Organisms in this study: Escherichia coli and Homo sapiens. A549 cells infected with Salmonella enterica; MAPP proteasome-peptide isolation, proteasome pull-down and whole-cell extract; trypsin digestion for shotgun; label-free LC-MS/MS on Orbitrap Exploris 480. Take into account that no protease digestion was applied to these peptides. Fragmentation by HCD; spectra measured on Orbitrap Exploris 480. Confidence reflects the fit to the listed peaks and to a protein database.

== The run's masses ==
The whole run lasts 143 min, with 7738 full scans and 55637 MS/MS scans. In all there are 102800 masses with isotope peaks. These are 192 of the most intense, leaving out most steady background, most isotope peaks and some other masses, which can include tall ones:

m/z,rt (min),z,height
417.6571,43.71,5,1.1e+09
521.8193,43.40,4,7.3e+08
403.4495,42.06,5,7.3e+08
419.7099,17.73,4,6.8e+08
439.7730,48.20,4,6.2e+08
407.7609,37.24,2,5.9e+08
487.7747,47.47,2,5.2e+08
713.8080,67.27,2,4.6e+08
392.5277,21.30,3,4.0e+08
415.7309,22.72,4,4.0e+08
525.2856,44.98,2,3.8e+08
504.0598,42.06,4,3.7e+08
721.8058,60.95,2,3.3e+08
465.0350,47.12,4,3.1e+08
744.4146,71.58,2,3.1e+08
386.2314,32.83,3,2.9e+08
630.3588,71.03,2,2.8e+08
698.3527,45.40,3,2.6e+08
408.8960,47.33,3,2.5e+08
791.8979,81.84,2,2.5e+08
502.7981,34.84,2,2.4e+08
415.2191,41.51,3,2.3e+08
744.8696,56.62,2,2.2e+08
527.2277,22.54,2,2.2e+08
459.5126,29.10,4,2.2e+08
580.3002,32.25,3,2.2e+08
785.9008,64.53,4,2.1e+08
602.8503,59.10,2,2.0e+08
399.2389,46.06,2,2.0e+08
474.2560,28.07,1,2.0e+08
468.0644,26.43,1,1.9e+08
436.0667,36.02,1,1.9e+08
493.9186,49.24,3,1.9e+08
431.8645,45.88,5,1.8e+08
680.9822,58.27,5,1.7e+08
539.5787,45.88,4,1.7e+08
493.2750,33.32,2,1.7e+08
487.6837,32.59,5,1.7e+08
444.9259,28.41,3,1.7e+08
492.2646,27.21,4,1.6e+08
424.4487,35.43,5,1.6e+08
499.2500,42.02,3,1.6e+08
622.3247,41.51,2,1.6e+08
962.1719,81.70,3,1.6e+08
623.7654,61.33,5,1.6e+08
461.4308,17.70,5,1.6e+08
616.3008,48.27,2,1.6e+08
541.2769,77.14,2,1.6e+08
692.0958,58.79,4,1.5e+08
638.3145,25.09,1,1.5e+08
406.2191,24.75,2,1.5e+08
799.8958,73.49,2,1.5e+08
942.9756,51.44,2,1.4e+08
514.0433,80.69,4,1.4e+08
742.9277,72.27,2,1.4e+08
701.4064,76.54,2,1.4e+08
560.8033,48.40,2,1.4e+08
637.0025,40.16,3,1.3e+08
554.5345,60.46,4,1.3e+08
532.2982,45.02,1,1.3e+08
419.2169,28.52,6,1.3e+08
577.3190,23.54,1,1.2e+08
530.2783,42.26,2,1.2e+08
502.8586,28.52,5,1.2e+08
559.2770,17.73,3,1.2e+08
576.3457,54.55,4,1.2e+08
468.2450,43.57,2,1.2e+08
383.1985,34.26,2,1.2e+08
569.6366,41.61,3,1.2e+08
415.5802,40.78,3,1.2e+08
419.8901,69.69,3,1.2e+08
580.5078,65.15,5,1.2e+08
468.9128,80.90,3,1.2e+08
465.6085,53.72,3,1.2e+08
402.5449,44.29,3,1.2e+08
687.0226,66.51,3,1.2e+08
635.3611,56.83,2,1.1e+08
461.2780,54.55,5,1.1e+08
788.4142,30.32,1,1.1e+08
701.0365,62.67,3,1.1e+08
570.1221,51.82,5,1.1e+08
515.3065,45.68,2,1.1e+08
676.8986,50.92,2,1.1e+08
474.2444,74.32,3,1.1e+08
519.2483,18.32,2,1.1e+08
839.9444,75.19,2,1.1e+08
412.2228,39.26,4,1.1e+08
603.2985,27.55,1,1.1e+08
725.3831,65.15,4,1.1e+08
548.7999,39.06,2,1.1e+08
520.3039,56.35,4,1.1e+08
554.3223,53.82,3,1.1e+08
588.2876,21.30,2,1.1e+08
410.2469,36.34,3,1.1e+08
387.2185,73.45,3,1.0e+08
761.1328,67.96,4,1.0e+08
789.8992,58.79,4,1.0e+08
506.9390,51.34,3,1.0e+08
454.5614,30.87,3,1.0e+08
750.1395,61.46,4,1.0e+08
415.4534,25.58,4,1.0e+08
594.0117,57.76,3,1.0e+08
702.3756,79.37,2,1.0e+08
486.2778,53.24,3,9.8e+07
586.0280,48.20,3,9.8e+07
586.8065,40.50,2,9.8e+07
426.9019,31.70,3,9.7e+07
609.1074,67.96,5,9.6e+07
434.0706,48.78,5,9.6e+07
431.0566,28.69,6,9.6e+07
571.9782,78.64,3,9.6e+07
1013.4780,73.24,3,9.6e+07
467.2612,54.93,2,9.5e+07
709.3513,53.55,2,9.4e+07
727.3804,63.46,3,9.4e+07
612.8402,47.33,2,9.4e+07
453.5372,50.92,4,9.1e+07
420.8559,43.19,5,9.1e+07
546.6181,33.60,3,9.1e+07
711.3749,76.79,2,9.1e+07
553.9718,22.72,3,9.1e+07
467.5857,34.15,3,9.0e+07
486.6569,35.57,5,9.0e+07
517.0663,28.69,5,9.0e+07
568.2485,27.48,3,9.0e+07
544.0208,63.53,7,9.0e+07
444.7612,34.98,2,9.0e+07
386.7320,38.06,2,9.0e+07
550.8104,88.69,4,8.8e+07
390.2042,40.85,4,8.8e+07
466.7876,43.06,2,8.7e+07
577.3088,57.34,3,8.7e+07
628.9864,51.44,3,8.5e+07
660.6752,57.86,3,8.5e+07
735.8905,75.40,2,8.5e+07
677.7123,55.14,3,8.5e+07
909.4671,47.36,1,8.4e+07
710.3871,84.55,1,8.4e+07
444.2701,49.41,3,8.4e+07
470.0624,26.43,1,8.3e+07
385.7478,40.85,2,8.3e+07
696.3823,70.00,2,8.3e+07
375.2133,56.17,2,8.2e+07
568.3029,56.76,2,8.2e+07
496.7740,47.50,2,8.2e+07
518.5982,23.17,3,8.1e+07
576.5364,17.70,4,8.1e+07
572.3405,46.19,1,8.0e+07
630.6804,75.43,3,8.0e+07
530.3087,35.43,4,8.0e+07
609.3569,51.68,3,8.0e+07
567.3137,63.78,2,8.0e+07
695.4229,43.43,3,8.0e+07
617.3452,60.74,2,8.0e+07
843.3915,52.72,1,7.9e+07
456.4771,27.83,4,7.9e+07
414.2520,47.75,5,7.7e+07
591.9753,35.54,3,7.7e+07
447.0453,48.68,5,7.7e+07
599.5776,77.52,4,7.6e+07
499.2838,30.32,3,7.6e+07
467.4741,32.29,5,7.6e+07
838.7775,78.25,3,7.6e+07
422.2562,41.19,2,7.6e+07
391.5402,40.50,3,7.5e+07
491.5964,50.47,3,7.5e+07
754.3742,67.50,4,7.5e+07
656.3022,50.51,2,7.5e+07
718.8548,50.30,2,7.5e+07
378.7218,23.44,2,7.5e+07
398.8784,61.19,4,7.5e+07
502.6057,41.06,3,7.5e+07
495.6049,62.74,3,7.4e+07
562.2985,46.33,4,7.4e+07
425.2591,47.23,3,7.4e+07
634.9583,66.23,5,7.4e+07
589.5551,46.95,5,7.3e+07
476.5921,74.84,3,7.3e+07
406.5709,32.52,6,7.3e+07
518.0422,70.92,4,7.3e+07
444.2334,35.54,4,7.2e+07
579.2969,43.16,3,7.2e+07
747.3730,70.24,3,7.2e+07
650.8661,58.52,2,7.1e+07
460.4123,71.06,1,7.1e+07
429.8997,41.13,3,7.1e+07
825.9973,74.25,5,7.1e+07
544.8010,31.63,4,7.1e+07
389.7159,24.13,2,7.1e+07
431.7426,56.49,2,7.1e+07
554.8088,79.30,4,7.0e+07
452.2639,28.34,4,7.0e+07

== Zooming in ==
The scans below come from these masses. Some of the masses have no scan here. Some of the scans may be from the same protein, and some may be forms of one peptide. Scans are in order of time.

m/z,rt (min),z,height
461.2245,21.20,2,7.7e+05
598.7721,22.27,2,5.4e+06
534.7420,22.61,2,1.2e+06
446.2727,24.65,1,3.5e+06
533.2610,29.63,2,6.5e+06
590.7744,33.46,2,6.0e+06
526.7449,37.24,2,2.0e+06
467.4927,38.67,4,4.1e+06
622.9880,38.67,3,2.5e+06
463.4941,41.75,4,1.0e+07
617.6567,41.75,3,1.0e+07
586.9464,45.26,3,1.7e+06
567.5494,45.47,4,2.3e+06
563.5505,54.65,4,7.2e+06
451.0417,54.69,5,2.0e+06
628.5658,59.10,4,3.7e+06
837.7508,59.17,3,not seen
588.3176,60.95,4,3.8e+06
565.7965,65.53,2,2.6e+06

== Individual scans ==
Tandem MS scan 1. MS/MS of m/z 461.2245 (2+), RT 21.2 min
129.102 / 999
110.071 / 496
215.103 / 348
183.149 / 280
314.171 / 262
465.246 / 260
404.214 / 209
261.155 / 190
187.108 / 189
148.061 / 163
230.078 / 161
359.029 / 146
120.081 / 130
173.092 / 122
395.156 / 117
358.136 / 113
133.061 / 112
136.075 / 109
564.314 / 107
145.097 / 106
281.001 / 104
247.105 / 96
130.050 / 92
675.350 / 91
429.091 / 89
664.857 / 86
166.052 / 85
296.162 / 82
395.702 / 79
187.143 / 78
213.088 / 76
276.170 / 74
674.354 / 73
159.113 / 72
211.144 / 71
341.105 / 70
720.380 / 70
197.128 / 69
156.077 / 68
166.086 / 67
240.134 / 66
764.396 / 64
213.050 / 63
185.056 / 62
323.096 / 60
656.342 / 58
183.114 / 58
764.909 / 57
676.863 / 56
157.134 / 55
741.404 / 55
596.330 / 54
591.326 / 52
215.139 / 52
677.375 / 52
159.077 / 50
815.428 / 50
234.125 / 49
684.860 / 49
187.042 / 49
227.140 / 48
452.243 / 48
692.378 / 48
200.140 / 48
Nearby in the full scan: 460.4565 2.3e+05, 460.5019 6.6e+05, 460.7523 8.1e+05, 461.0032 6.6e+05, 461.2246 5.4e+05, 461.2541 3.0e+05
Assigned peaks: 133.061 is y1 | 261.155 is y2 | 465.246 is y4 | 564.314 is y5 | 692.378 is y6 | 230.078 is b2 | 358.136 is b3 | 675.350 is y6-NH3 | 213.050 is b2-NH3 | 120.081 is imm F
Interpretation: DNQVGFKN
Match confidence: 0.99
Source protein: Proteasome subunit beta type-1 (PSMB1, P20618)

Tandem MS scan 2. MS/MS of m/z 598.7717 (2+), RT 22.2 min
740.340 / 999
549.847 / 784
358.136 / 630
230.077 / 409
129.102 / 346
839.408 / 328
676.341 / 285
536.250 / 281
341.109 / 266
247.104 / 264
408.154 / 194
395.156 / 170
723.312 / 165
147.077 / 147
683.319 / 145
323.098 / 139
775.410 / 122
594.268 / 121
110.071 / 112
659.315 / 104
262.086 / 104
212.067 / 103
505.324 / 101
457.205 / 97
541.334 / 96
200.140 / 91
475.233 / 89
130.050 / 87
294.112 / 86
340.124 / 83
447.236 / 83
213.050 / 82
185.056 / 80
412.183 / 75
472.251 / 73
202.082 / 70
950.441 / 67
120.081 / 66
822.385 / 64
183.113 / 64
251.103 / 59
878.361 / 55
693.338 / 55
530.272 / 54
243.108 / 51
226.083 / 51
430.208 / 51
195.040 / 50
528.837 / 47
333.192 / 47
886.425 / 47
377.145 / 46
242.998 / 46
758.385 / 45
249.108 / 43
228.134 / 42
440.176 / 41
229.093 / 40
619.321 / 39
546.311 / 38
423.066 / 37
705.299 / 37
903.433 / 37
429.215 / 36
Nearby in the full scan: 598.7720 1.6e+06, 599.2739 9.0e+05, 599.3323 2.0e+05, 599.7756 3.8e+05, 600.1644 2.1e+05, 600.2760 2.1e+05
Relative to scan 1, the neutral mass is about 275.09 Da heavier. Recurring here: that scan's b2 and b3. Shifted by that mass: scan 1's y1 to 408.154 (y3 here), y2 to 536.250 (y4 here), y4 to 740.340 (y6 here), y5 to 839.408 (y7 here).
Assigned peaks: 147.077 is y1 | 294.112 is y2 | 408.154 is y3 | 536.250 is y4 | 683.319 is y5 | 740.340 is y6 | 839.408 is y7 | 230.077 is b2 | 358.136 is b3 | 457.205 is b4 | 903.433 is b8 | 130.050 is y1-NH3 | 472.251 is y4-CH4SO | 619.321 is y5-CH4SO | 676.341 is y6-CH4SO | 723.312 is y6-NH3 | 775.410 is y7-CH4SO | 822.385 is y7-NH3 | 950.441 is y8-NH3 | 212.067 is b2-H2O | 213.050 is b2-NH3 | 340.124 is b3-H2O | 341.109 is b3-NH3 | 440.176 is b4-NH3 | 202.082 is a2 | 200.140 is internal QV-CO | 228.134 is internal QV | 243.108 is internal NQ | 262.086 is internal NM(+15.99) | 333.192 is internal GFK | 447.236 is internal GFKN | 120.081 is imm F
Interpretation: DNQVGFKNM(+15.99)Q
Match confidence: 0.99
Source protein: Proteasome subunit beta type-1 (PSMB1, P20618)

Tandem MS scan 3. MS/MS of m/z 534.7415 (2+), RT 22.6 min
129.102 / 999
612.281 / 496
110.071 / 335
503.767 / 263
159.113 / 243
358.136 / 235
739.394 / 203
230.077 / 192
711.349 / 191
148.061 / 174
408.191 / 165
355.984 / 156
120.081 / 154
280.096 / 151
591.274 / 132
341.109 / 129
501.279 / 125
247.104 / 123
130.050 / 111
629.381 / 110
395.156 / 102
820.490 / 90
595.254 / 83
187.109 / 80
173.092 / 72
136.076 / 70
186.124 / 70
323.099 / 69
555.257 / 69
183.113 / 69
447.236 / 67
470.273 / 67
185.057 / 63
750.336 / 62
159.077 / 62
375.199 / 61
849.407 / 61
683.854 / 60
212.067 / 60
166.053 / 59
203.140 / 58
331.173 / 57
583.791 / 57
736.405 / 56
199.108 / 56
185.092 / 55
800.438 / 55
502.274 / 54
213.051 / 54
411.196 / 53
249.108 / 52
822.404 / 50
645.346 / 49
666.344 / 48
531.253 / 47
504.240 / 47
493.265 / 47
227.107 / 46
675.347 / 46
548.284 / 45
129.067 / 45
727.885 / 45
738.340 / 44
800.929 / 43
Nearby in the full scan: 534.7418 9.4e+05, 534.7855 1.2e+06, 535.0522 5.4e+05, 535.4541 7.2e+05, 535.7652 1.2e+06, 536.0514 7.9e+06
Compared with scan 2, the neutral mass is about 128.06 Da lighter. The peaks in common include that scan's b2 and b3. Moved by the same mass: scan 2's y2 to 166.053 (y1 here), y3 to 280.096 (y2 here), y4 to 408.191 (y3 here), y5 to 555.257 (y4 here), y6 to 612.281 (y5 here).
Assigned peaks: 166.053 is y1 | 280.096 is y2 | 408.191 is y3 | 555.257 is y4 | 612.281 is y5 | 711.349 is y6 | 230.077 is b2 | 358.136 is b3 | 548.284 is y5-CH4SO | 595.254 is y5-NH3 | 212.067 is b2-H2O | 213.051 is b2-NH3 | 341.109 is b3-NH3 | 447.236 is internal GFKN | 120.081 is imm F
Interpretation: DNQVGFKNM(+15.99)
Match confidence: 0.99
Source protein: Proteasome subunit beta type-1 (PSMB1, P20618)

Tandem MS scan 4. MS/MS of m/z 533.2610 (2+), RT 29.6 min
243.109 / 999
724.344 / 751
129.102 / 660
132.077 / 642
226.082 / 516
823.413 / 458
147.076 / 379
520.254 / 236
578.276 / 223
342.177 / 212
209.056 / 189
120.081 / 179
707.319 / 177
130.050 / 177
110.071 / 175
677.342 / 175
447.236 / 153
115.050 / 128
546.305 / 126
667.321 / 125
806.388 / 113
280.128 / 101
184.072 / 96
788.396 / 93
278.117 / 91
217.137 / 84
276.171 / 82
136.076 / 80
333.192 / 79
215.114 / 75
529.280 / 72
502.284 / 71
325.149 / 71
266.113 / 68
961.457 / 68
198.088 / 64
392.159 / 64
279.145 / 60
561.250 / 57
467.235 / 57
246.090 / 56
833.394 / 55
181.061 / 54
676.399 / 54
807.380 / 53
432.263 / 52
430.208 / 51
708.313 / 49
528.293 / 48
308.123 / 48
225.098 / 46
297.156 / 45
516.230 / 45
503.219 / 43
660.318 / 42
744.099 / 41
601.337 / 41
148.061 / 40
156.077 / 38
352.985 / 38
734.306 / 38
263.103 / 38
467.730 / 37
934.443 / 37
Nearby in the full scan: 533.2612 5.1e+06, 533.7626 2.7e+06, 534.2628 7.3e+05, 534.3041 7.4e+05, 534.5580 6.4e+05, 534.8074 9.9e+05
Assigned peaks: 147.076 is y1 | 278.117 is y2 | 392.159 is y3 | 520.254 is y4 | 667.321 is y5 | 724.344 is y6 | 823.413 is y7 | 243.109 is b2 | 342.177 is b3 | 130.050 is y1-NH3 | 707.319 is y6-NH3 | 806.388 is y7-NH3 | 934.443 is y8-NH3 | 467.730 is y8-NH3++ | 225.098 is b2-H2O | 226.082 is b2-NH3 | 325.149 is b3-NH3 | 215.114 is a2 | 246.090 is internal NM | 276.171 is internal FK | 333.192 is internal GFK | 432.263 is internal VGFK | 447.236 is internal GFKN | 120.081 is imm F
Interpretation: NQVGFKNMQ
Match confidence: 0.99
Source protein: Proteasome subunit beta type-1 (PSMB1, P20618)

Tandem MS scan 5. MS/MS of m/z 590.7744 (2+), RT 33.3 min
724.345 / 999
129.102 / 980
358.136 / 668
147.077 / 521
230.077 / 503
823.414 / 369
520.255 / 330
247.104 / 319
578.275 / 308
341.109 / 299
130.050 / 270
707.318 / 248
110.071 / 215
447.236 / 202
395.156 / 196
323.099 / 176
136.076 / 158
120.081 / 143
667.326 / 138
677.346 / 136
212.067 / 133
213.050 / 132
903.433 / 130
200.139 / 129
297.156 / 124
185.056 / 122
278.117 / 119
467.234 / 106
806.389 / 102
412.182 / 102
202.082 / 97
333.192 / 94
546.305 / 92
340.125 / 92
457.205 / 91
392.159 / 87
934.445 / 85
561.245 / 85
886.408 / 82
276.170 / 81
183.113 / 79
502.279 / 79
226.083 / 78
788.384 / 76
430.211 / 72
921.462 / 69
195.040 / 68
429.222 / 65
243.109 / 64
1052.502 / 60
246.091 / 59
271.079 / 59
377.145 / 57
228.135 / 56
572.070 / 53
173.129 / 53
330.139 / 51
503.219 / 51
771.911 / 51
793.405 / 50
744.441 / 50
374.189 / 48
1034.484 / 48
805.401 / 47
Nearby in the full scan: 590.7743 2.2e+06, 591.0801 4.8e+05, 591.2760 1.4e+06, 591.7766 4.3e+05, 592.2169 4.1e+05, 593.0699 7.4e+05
Against scan 2, the neutral mass is about 15.99 Da lighter. Shared peaks include scan 2's b2, b3, b4, b8 and y1. Shifted by that mass: that scan's y2 to 278.117, y3 to 392.159, y4 to 520.255, y5 to 667.326, y6 to 724.345.
Assigned peaks: 147.077 is y1 | 278.117 is y2 | 392.159 is y3 | 520.255 is y4 | 667.326 is y5 | 724.345 is y6 | 823.414 is y7 | 230.077 is b2 | 358.136 is b3 | 457.205 is b4 | 903.433 is b8 | 130.050 is y1-NH3 | 707.318 is y6-NH3 | 806.389 is y7-NH3 | 934.445 is y8-NH3 | 212.067 is b2-H2O | 213.050 is b2-NH3 | 340.125 is b3-H2O | 341.109 is b3-NH3 | 886.408 is b8-NH3 | 202.082 is a2 | 330.139 is a3 | 200.139 is internal QV-CO | 228.135 is internal QV | 243.109 is internal NQ | 246.091 is internal NM | 276.170 is internal FK | 333.192 is internal GFK | 374.189 is internal KNM | 447.236 is internal GFKN | 120.081 is imm F
Interpretation: DNQVGFKNMQ
Match confidence: 0.99
Source protein: Proteasome subunit beta type-1 (PSMB1, P20618)

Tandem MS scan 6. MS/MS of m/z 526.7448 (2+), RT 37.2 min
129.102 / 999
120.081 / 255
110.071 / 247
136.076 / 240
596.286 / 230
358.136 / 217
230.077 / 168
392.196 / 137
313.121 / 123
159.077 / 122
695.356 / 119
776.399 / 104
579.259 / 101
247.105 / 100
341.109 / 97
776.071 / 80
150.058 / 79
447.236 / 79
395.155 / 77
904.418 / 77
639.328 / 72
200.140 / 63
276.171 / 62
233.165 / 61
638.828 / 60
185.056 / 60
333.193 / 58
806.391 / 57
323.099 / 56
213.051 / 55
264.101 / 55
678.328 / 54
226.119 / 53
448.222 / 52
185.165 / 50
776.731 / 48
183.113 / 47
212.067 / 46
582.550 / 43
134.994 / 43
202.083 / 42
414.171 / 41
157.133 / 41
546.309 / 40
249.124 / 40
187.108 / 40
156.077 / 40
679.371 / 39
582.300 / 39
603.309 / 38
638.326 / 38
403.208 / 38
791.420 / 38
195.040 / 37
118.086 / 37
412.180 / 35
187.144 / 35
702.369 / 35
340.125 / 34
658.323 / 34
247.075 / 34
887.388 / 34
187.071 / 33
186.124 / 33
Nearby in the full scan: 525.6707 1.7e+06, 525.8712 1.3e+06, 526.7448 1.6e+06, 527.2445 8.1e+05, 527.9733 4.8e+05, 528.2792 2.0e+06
Against scan 3, this peptide measures about 15.99 Da lighter. The peaks in common include scan 3's b2 and b3. Moved by the same mass: scan 3's y1 to 150.058, y2 to 264.101, y3 to 392.196, y5 to 596.286, y6 to 695.356.
Assigned peaks: 150.058 is y1 | 264.101 is y2 | 392.196 is y3 | 596.286 is y5 | 695.356 is y6 | 230.077 is b2 | 358.136 is b3 | 247.075 is y2-NH3 | 579.259 is y5-NH3 | 678.328 is y6-NH3 | 806.391 is y7-NH3 | 212.067 is b2-H2O | 213.051 is b2-NH3 | 340.125 is b3-H2O | 341.109 is b3-NH3 | 202.083 is a2 | 333.193 is internal GFK | 447.236 is internal GFKN | 120.081 is imm F
Interpretation: DNQVGFKNM
Match confidence: 0.99
Source protein: Proteasome subunit beta type-1 (PSMB1, P20618)

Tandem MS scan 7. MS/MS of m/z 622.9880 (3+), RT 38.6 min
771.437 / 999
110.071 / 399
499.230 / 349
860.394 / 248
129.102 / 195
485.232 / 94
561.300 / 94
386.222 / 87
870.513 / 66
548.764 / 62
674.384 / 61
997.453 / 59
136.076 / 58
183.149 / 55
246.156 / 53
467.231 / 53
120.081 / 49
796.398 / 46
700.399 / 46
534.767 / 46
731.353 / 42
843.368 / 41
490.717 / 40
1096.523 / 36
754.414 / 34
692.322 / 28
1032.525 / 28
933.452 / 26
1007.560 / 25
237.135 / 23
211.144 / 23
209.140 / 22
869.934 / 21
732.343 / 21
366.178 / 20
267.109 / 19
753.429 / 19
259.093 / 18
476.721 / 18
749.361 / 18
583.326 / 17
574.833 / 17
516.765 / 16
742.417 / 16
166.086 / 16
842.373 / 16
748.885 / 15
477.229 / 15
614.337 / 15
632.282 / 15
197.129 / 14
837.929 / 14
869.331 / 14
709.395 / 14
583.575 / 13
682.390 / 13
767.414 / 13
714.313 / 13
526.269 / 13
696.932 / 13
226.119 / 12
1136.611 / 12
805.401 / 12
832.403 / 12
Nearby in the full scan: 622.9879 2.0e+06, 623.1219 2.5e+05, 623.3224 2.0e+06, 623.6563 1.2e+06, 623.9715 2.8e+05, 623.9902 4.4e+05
Assigned peaks: 246.156 is y2 | 561.300 is y5 | 674.384 is y6 | 771.437 is y7 | 386.222 is y7++ | 870.513 is y8 | 1007.560 is y9 | 1136.611 is y10 | 869.934 is y15++ | 632.282 is b5 | 731.353 is b6 | 366.178 is b6++ | 860.394 is b7 | 997.453 is b8 | 499.230 is b8++ | 1096.523 is b9 | 548.764 is b9++ | 753.429 is y7-H2O | 754.414 is y7-NH3 | 837.929 is y15-CH4SO++ | 226.119 is b2-NH3 | 796.398 is b7-CH4SO | 843.368 is b7-NH3 | 933.452 is b8-CH4SO | 490.717 is b8-NH3++ | 1032.525 is b9-CH4SO | 832.403 is a7 | 183.149 is internal PL-CO | 197.129 is internal VP | 209.140 is internal HV-CO | 211.144 is internal PL | 237.135 is internal HV | 267.109 is internal EH | 682.390 is internal PLSLDR | 110.071 is imm H
Interpretation: KNM(+15.99)QNVEHVPLSLDRA
Match confidence: 0.99
Source protein: Proteasome subunit beta type-1 (PSMB1, P20618)

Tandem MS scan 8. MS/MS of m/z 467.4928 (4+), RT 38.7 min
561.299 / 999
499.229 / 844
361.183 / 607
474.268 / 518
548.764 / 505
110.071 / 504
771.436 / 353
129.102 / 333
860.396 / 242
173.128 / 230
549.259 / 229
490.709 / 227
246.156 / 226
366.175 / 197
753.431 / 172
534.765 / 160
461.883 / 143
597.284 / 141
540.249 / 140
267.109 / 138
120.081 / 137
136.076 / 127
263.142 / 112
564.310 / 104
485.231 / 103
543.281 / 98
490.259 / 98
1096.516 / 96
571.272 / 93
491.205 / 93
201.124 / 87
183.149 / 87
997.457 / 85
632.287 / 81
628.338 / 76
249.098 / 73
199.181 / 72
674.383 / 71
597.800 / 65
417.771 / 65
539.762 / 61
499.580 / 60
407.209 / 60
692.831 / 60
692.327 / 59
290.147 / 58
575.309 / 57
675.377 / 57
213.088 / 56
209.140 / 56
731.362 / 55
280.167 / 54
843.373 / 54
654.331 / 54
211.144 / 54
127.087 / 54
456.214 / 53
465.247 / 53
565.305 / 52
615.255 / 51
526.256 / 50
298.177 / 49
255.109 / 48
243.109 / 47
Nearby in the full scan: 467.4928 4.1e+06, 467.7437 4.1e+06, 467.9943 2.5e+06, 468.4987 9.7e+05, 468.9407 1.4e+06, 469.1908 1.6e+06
Same neutral mass as scan 7, at another charge and at about the same time. Shared peaks include scan 7's b8, b8++, b9, b9++, y2, y5, y6 and y7.
Assigned peaks: 246.156 is y2 | 361.183 is y3 | 474.268 is y4 | 561.299 is y5 | 674.383 is y6 | 771.436 is y7 | 632.287 is b5 | 366.175 is b6++ | 860.396 is b7 | 997.457 is b8 | 499.229 is b8++ | 1096.516 is b9 | 548.764 is b9++ | 597.284 is b10++ | 753.431 is y7-H2O | 615.255 is b5-NH3 | 843.373 is b7-NH3 | 539.762 is b9-H2O++ | 540.249 is b9-NH3++ | 173.128 is internal LS-CO | 183.149 is internal PL-CO | 201.124 is internal LS | 211.144 is internal PL | 243.109 is internal QN | 249.098 is internal EH-H2O | 267.109 is internal EH | 280.167 is internal PLS-H2O | 298.177 is internal PLS | 465.247 is internal VEHV | 110.071 is imm H
Interpretation: KNM(+15.99)QNVEHVPLSLDRA
Match confidence: 0.99
Source protein: Proteasome subunit beta type-1 (PSMB1, P20618)

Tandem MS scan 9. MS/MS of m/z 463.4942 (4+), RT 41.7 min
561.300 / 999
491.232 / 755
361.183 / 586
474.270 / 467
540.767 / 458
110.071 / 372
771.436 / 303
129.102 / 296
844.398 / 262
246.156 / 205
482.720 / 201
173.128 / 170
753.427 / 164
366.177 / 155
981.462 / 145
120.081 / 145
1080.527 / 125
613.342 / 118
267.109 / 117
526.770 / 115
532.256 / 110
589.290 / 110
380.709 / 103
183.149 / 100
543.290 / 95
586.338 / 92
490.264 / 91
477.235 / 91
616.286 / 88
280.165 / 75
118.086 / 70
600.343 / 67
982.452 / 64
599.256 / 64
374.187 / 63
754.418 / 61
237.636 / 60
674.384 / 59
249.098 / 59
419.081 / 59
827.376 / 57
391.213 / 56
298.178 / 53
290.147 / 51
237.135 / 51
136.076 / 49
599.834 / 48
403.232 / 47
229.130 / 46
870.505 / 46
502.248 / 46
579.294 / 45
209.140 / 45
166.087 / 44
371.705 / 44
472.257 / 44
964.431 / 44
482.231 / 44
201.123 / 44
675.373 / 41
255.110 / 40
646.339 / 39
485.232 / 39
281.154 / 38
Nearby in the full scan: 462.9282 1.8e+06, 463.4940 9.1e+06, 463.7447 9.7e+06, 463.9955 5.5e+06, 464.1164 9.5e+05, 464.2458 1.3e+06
Compared with scan 8, this peptide measures about 15.99 Da lighter. Shared peaks include that scan's y2, y3, y4, y5, y6 and y7. Shifted by that mass, divided by the ion's charge: scan 8's b5 to 616.286, b7 to 844.398, b8 to 981.462, b8++ to 491.232, b9 to 1080.527.
Assigned peaks: 246.156 is y2 | 361.183 is y3 | 474.270 is y4 | 237.636 is y4++ | 561.300 is y5 | 281.154 is y5++ | 674.384 is y6 | 771.436 is y7 | 870.505 is y8 | 374.187 is b3 | 502.248 is b4 | 616.286 is b5 | 844.398 is b7 | 981.462 is b8 | 491.232 is b8++ | 1080.527 is b9 | 540.767 is b9++ | 589.290 is b10++ | 229.130 is y2-NH3 | 543.290 is y5-H2O | 753.427 is y7-H2O | 599.256 is b5-NH3 | 827.376 is b7-NH3 | 964.431 is b8-NH3 | 482.231 is b8-H2O++ | 482.720 is b8-NH3++ | 532.256 is b9-NH3++ | 173.128 is internal LS-CO | 201.123 is internal LS | 209.140 is internal HV-CO | 237.135 is internal HV | 249.098 is internal EH-H2O | 267.109 is internal EH | 280.165 is internal PLS-H2O | 298.178 is internal PLS | 366.177 is internal VEH | 110.071 is imm H
Interpretation: KNMQNVEHVPLSLDRA
Match confidence: 0.99
Source protein: Proteasome subunit beta type-1 (PSMB1, P20618)

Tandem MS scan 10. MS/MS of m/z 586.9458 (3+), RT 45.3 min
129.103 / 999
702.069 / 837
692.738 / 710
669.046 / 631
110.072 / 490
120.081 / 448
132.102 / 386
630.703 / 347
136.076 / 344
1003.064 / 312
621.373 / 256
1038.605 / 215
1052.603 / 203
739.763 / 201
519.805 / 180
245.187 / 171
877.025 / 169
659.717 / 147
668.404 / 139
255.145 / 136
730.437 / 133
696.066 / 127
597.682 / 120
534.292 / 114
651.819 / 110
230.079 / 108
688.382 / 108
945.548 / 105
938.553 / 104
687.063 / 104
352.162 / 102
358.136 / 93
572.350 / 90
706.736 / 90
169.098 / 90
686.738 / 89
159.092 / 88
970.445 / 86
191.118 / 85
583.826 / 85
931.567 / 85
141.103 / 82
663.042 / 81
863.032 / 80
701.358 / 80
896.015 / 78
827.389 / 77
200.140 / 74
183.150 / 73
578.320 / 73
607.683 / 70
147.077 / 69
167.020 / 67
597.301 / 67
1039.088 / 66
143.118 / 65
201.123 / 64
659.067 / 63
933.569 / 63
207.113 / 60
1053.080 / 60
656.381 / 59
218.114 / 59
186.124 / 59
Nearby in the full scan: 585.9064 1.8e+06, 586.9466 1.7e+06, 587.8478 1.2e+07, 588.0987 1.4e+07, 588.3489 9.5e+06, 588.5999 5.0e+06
Relative to scan 5, this peptide measures about 578.28 Da heavier. Shared peaks include scan 5's b2 and b3. Moved by the same mass: scan 5's y3 to 970.445 (y8 here).
Assigned peaks: 255.145 is y2 | 597.301 is y5 | 970.445 is y8 | 651.819 is y11++ | 701.358 is y12++ | 230.079 is b2 | 358.136 is b3 | 110.072 is imm H | 120.081 is imm F
Interpretation: DNQVGFKNMQNVEHV
Match confidence: 0.90
Source protein: Proteasome subunit beta type-1 (PSMB1, P20618)

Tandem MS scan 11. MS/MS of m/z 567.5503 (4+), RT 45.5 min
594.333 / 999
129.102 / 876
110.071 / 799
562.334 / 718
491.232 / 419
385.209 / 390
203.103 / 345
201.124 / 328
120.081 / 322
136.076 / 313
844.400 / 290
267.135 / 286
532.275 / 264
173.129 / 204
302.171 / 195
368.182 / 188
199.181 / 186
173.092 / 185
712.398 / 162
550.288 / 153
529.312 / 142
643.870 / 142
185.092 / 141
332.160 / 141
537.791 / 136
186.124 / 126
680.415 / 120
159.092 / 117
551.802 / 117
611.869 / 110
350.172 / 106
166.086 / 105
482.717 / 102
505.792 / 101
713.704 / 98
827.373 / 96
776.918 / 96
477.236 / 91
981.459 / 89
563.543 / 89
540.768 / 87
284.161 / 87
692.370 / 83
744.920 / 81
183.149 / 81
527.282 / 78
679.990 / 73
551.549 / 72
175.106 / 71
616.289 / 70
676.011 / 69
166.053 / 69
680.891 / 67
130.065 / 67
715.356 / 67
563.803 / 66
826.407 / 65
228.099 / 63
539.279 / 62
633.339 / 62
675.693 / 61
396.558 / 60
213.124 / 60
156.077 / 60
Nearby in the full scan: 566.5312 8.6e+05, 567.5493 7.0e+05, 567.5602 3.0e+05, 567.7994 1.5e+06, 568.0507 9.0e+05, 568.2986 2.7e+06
Relative to scan 9, the neutral mass is about 416.22 Da heavier. The peaks in common include scan 9's b5, b7, b8, b8++ and b9++.
Assigned peaks: 594.333 is y10++ | 396.558 is y10+++ | 643.870 is y11++ | 712.398 is y12++ | 776.918 is y13++ | 713.704 is y18+++ | 616.289 is b5 | 715.356 is b6 | 844.400 is b7 | 981.459 is b8 | 491.232 is b8++ | 540.768 is b9++ | 562.334 is y10-CH4SO++ | 611.869 is y11-CH4SO++ | 744.920 is y13-CH4SO++ | 827.373 is b7-NH3 | 482.717 is b8-NH3++ | 551.549 is precursor-CH4SO++++ | 110.071 is imm H | 551.802 is precursor-CH4SO++++ isotope
Interpretation: KNMQNVEHVPLSLDRAM(+15.99)RL
Match confidence: 0.90
Source protein: Proteasome subunit beta type-1 (PSMB1, P20618)

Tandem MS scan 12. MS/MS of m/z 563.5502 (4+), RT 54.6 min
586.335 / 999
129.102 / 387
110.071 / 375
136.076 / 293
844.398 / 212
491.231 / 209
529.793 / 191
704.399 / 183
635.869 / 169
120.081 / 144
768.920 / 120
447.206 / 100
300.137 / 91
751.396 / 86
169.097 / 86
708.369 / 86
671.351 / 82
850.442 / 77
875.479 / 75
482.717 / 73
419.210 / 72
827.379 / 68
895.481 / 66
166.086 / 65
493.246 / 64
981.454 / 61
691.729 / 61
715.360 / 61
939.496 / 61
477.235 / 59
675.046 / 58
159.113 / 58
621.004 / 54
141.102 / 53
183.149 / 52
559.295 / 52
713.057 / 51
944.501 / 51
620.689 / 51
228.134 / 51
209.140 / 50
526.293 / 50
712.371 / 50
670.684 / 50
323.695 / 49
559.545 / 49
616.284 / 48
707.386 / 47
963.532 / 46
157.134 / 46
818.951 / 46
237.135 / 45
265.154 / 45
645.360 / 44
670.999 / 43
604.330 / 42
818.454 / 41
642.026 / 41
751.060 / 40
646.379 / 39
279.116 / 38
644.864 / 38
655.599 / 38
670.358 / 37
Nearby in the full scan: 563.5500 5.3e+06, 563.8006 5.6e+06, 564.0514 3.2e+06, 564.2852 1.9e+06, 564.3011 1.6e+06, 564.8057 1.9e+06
Compared with scan 11, this peptide measures about 16.00 Da lighter. The peaks in common include that scan's b5, b6, b7, b8 and b8++. Moved by the same mass, divided by the ion's charge: scan 11's y10++ to 586.335, y11++ to 635.869, y12++ to 704.399, y13++ to 768.920, y18+++ to 708.369.
Assigned peaks: 646.379 is y5 | 323.695 is y5++ | 586.335 is y10++ | 635.869 is y11++ | 704.399 is y12++ | 768.920 is y13++ | 818.454 is y14++ | 875.479 is y15++ | 939.496 is y16++ | 670.358 is y17+++ | 708.369 is y18+++ | 616.284 is b5 | 715.360 is b6 | 844.398 is b7 | 981.454 is b8 | 491.231 is b8++ | 237.135 is y4-NH3++ | 944.501 is y8-NH3 | 300.137 is b5-NH3++ | 827.379 is b7-NH3 | 482.717 is b8-NH3++ | 559.295 is precursor-NH3++++ | 751.060 is precursor+++ | 110.071 is imm H | 559.545 is precursor-NH3++++ isotope | 751.396 is precursor+++ isotope | 818.951 is y14++ isotope
Interpretation: KNMQNVEHVPLSLDRAMRL
Match confidence: 0.99
Source protein: Proteasome subunit beta type-1 (PSMB1, P20618)

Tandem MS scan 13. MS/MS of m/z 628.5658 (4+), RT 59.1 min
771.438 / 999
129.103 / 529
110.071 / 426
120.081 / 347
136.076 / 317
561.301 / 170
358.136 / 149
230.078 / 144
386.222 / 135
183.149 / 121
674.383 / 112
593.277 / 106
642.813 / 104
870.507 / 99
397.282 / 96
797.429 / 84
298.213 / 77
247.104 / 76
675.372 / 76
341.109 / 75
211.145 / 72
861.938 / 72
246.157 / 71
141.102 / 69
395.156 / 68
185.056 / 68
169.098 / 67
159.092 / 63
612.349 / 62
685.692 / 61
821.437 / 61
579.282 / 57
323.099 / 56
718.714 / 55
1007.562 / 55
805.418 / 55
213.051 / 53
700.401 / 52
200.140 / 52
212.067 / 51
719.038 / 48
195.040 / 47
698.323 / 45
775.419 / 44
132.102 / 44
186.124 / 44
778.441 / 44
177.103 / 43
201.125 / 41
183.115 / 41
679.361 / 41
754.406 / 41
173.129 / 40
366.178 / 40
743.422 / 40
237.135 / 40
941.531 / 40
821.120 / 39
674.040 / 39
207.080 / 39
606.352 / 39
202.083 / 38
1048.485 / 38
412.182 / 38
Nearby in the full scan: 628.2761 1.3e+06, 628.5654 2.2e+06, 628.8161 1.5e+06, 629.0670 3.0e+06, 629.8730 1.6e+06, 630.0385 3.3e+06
Against scan 9, the neutral mass is about 660.29 Da heavier. Recurring here: that scan's y2, y5, y6, y7 and y8.
Assigned peaks: 246.157 is y2 | 561.301 is y5 | 674.383 is y6 | 771.438 is y7 | 386.222 is y7++ | 870.507 is y8 | 1007.562 is y9 | 675.372 is y12++ | 861.938 is y15++ | 685.692 is y18+++ | 718.714 is y19+++ | 230.078 is b2 | 358.136 is b3 | 754.406 is y7-NH3 | 212.067 is b2-H2O | 213.051 is b2-NH3 | 341.109 is b3-NH3 | 202.083 is a2 | 173.129 is internal LS-CO | 183.115 is internal LS-H2O | 183.149 is internal PL-CO | 201.125 is internal LS | 211.145 is internal PL | 237.135 is internal HV | 366.178 is internal VEH | 110.071 is imm H | 120.081 is imm F
Interpretation: DNQVGFKNMQNVEHVPLSLDRA
Match confidence: 0.99
Source protein: Proteasome subunit beta type-1 (PSMB1, P20618)

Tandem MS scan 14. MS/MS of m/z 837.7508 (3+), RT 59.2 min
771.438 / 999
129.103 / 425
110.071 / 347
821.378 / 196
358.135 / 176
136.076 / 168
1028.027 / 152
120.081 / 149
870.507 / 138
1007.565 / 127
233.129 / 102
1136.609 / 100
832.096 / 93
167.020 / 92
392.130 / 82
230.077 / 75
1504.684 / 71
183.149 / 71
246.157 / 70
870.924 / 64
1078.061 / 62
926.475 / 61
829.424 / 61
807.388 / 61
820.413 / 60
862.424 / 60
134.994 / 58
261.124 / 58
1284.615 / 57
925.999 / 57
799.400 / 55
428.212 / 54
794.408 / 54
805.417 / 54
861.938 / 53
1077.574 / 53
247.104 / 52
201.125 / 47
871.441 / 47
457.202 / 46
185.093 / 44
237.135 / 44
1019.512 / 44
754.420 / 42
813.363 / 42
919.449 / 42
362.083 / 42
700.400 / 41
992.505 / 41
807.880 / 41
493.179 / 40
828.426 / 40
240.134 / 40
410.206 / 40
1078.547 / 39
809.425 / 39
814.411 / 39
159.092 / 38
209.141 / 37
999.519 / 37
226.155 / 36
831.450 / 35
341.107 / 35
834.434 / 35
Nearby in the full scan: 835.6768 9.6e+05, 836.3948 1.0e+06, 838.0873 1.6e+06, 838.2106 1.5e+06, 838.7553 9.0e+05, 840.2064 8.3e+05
Same neutral mass as scan 13, in a different charge state and at about the same time. Shared peaks include scan 13's b2, b3, y2, y7, y8, y9 and y15++.
Assigned peaks: 246.157 is y2 | 771.438 is y7 | 870.507 is y8 | 1007.565 is y9 | 1136.609 is y10 | 861.938 is y15++ | 999.519 is y17++ | 1028.027 is y18++ | 1077.574 is y19++ | 230.077 is b2 | 358.135 is b3 | 457.202 is b4 | 1504.684 is b13 | 821.378 is b14++ | 870.924 is b15++ | 919.449 is b16++ | 1019.512 is b18++ | 754.420 is y7-NH3 | 341.107 is b3-NH3 | 201.125 is internal LS | 209.141 is internal HV-CO | 237.135 is internal HV | 110.071 is imm H | 120.081 is imm F
Interpretation: DNQVGFKNMQNVEHVPLSLDRA
Match confidence: 0.99
Source protein: Proteasome subunit beta type-1 (PSMB1, P20618)

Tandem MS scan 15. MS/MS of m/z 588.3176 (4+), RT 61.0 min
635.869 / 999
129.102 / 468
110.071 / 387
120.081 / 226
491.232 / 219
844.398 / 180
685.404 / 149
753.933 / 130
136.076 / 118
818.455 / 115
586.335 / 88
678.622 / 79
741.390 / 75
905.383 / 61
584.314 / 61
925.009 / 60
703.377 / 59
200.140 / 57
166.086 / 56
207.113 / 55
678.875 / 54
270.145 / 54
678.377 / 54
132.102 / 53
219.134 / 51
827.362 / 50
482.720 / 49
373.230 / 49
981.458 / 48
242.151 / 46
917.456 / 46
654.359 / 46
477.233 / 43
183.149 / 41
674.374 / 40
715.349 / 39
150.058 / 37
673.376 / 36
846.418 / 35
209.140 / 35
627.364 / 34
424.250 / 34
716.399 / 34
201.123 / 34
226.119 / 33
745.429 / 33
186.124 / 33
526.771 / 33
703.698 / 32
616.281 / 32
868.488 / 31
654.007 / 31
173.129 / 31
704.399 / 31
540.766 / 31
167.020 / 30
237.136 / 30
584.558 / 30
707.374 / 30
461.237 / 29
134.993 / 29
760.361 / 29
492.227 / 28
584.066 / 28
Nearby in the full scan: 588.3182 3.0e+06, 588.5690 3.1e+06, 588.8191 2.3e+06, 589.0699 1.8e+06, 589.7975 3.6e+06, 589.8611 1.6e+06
Compared with scan 12, this peptide measures about 99.07 Da heavier. Recurring here: scan 12's b7, b8 and b8++. Shifted by that mass, divided by the ion's charge: that scan's y5++ to 373.230 (y6++ here), y10++ to 635.869 (y11++ here), y11++ to 685.404 (y12++ here), y12++ to 753.933 (y13++ here), y13++ to 818.455 (y14++ here).
Assigned peaks: 373.230 is y6++ | 635.869 is y11++ | 424.250 is y11+++ | 685.404 is y12++ | 753.933 is y13++ | 818.455 is y14++ | 925.009 is y16++ | 703.377 is y18+++ | 741.390 is y19+++ | 844.398 is b7 | 981.458 is b8 | 491.232 is b8++ | 540.766 is b9++ | 707.374 is b18+++ | 226.119 is b2-NH3 | 482.720 is b8-NH3++ | 584.066 is precursor-NH3++++ | 173.129 is internal LS-CO | 201.123 is internal LS | 209.140 is internal HV-CO | 237.136 is internal HV | 110.071 is imm H | 584.314 is precursor-NH3++++ isotope
Interpretation: KNMQNVEHVPLSLDRAMRLV
Match confidence: 0.99
Source protein: Proteasome subunit beta type-1 (PSMB1, P20618)

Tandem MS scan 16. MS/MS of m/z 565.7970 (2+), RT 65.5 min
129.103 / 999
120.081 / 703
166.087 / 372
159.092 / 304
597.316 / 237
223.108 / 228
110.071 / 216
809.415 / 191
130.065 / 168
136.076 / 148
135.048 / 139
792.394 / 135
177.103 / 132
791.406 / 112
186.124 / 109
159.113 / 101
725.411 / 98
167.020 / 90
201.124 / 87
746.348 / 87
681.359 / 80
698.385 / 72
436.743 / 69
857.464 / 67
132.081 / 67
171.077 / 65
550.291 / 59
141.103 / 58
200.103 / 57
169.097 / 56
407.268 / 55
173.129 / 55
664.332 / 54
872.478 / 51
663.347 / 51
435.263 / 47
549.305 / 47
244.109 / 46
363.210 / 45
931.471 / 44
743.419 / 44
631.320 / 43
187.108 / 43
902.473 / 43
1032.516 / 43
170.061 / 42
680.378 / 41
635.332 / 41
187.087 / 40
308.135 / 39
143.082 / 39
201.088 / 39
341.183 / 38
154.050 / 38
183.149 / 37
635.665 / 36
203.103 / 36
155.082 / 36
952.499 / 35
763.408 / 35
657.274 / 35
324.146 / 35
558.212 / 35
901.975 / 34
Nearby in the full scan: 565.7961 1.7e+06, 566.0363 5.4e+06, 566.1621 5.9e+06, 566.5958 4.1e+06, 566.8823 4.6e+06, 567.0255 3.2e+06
Assigned peaks: 166.087 is y1 | 223.108 is y2 | 792.394 is y7 | 681.359 is b6 | 809.415 is b7 | 435.263 is b4-NH3 | 549.305 is b5-H2O | 550.291 is b5-NH3 | 663.347 is b6-H2O | 664.332 is b6-NH3 | 791.406 is b7-H2O | 120.081 is imm F
Interpretation: QPLLDNQVGF
Match confidence: 0.95
Source protein: Proteasome subunit beta type-1 (PSMB1, P20618)

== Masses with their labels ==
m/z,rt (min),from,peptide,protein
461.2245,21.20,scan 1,DNQVGFKN,PSMB1
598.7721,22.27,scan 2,DNQVGFKNM(+15.99)Q,PSMB1
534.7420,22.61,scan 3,DNQVGFKNM(+15.99),PSMB1
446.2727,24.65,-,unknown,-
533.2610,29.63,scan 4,NQVGFKNMQ,PSMB1
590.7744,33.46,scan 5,DNQVGFKNMQ,PSMB1
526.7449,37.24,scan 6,DNQVGFKNM,PSMB1
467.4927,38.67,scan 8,KNM(+15.99)QNVEHVPLSLDRA,PSMB1
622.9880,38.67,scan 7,KNM(+15.99)QNVEHVPLSLDRA,PSMB1
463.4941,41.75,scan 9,KNMQNVEHVPLSLDRA,PSMB1
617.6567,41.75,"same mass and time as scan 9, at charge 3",KNMQNVEHVPLSLDRA,PSMB1
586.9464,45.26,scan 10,DNQVGFKNMQNVEHV,PSMB1
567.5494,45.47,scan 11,KNMQNVEHVPLSLDRAM(+15.99)RL,PSMB1
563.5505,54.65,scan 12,KNMQNVEHVPLSLDRAMRL,PSMB1
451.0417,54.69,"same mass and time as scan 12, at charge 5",KNMQNVEHVPLSLDRAMRL,PSMB1
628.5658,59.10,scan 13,DNQVGFKNMQNVEHVPLSLDRA,PSMB1
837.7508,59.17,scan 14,DNQVGFKNMQNVEHVPLSLDRA,PSMB1
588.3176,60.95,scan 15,KNMQNVEHVPLSLDRAMRLV,PSMB1
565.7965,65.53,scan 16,QPLLDNQVGF,PSMB1

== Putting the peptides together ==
- Scans 1, 2, 3, 4, 5, 6, 7, 8, 9, 10, 11, 12, 13, 14, 15 and 16: 10 peptides of Proteasome subunit beta type-1 (PSMB1, P20618). These scans cover residues 174-203 of its 241 residues.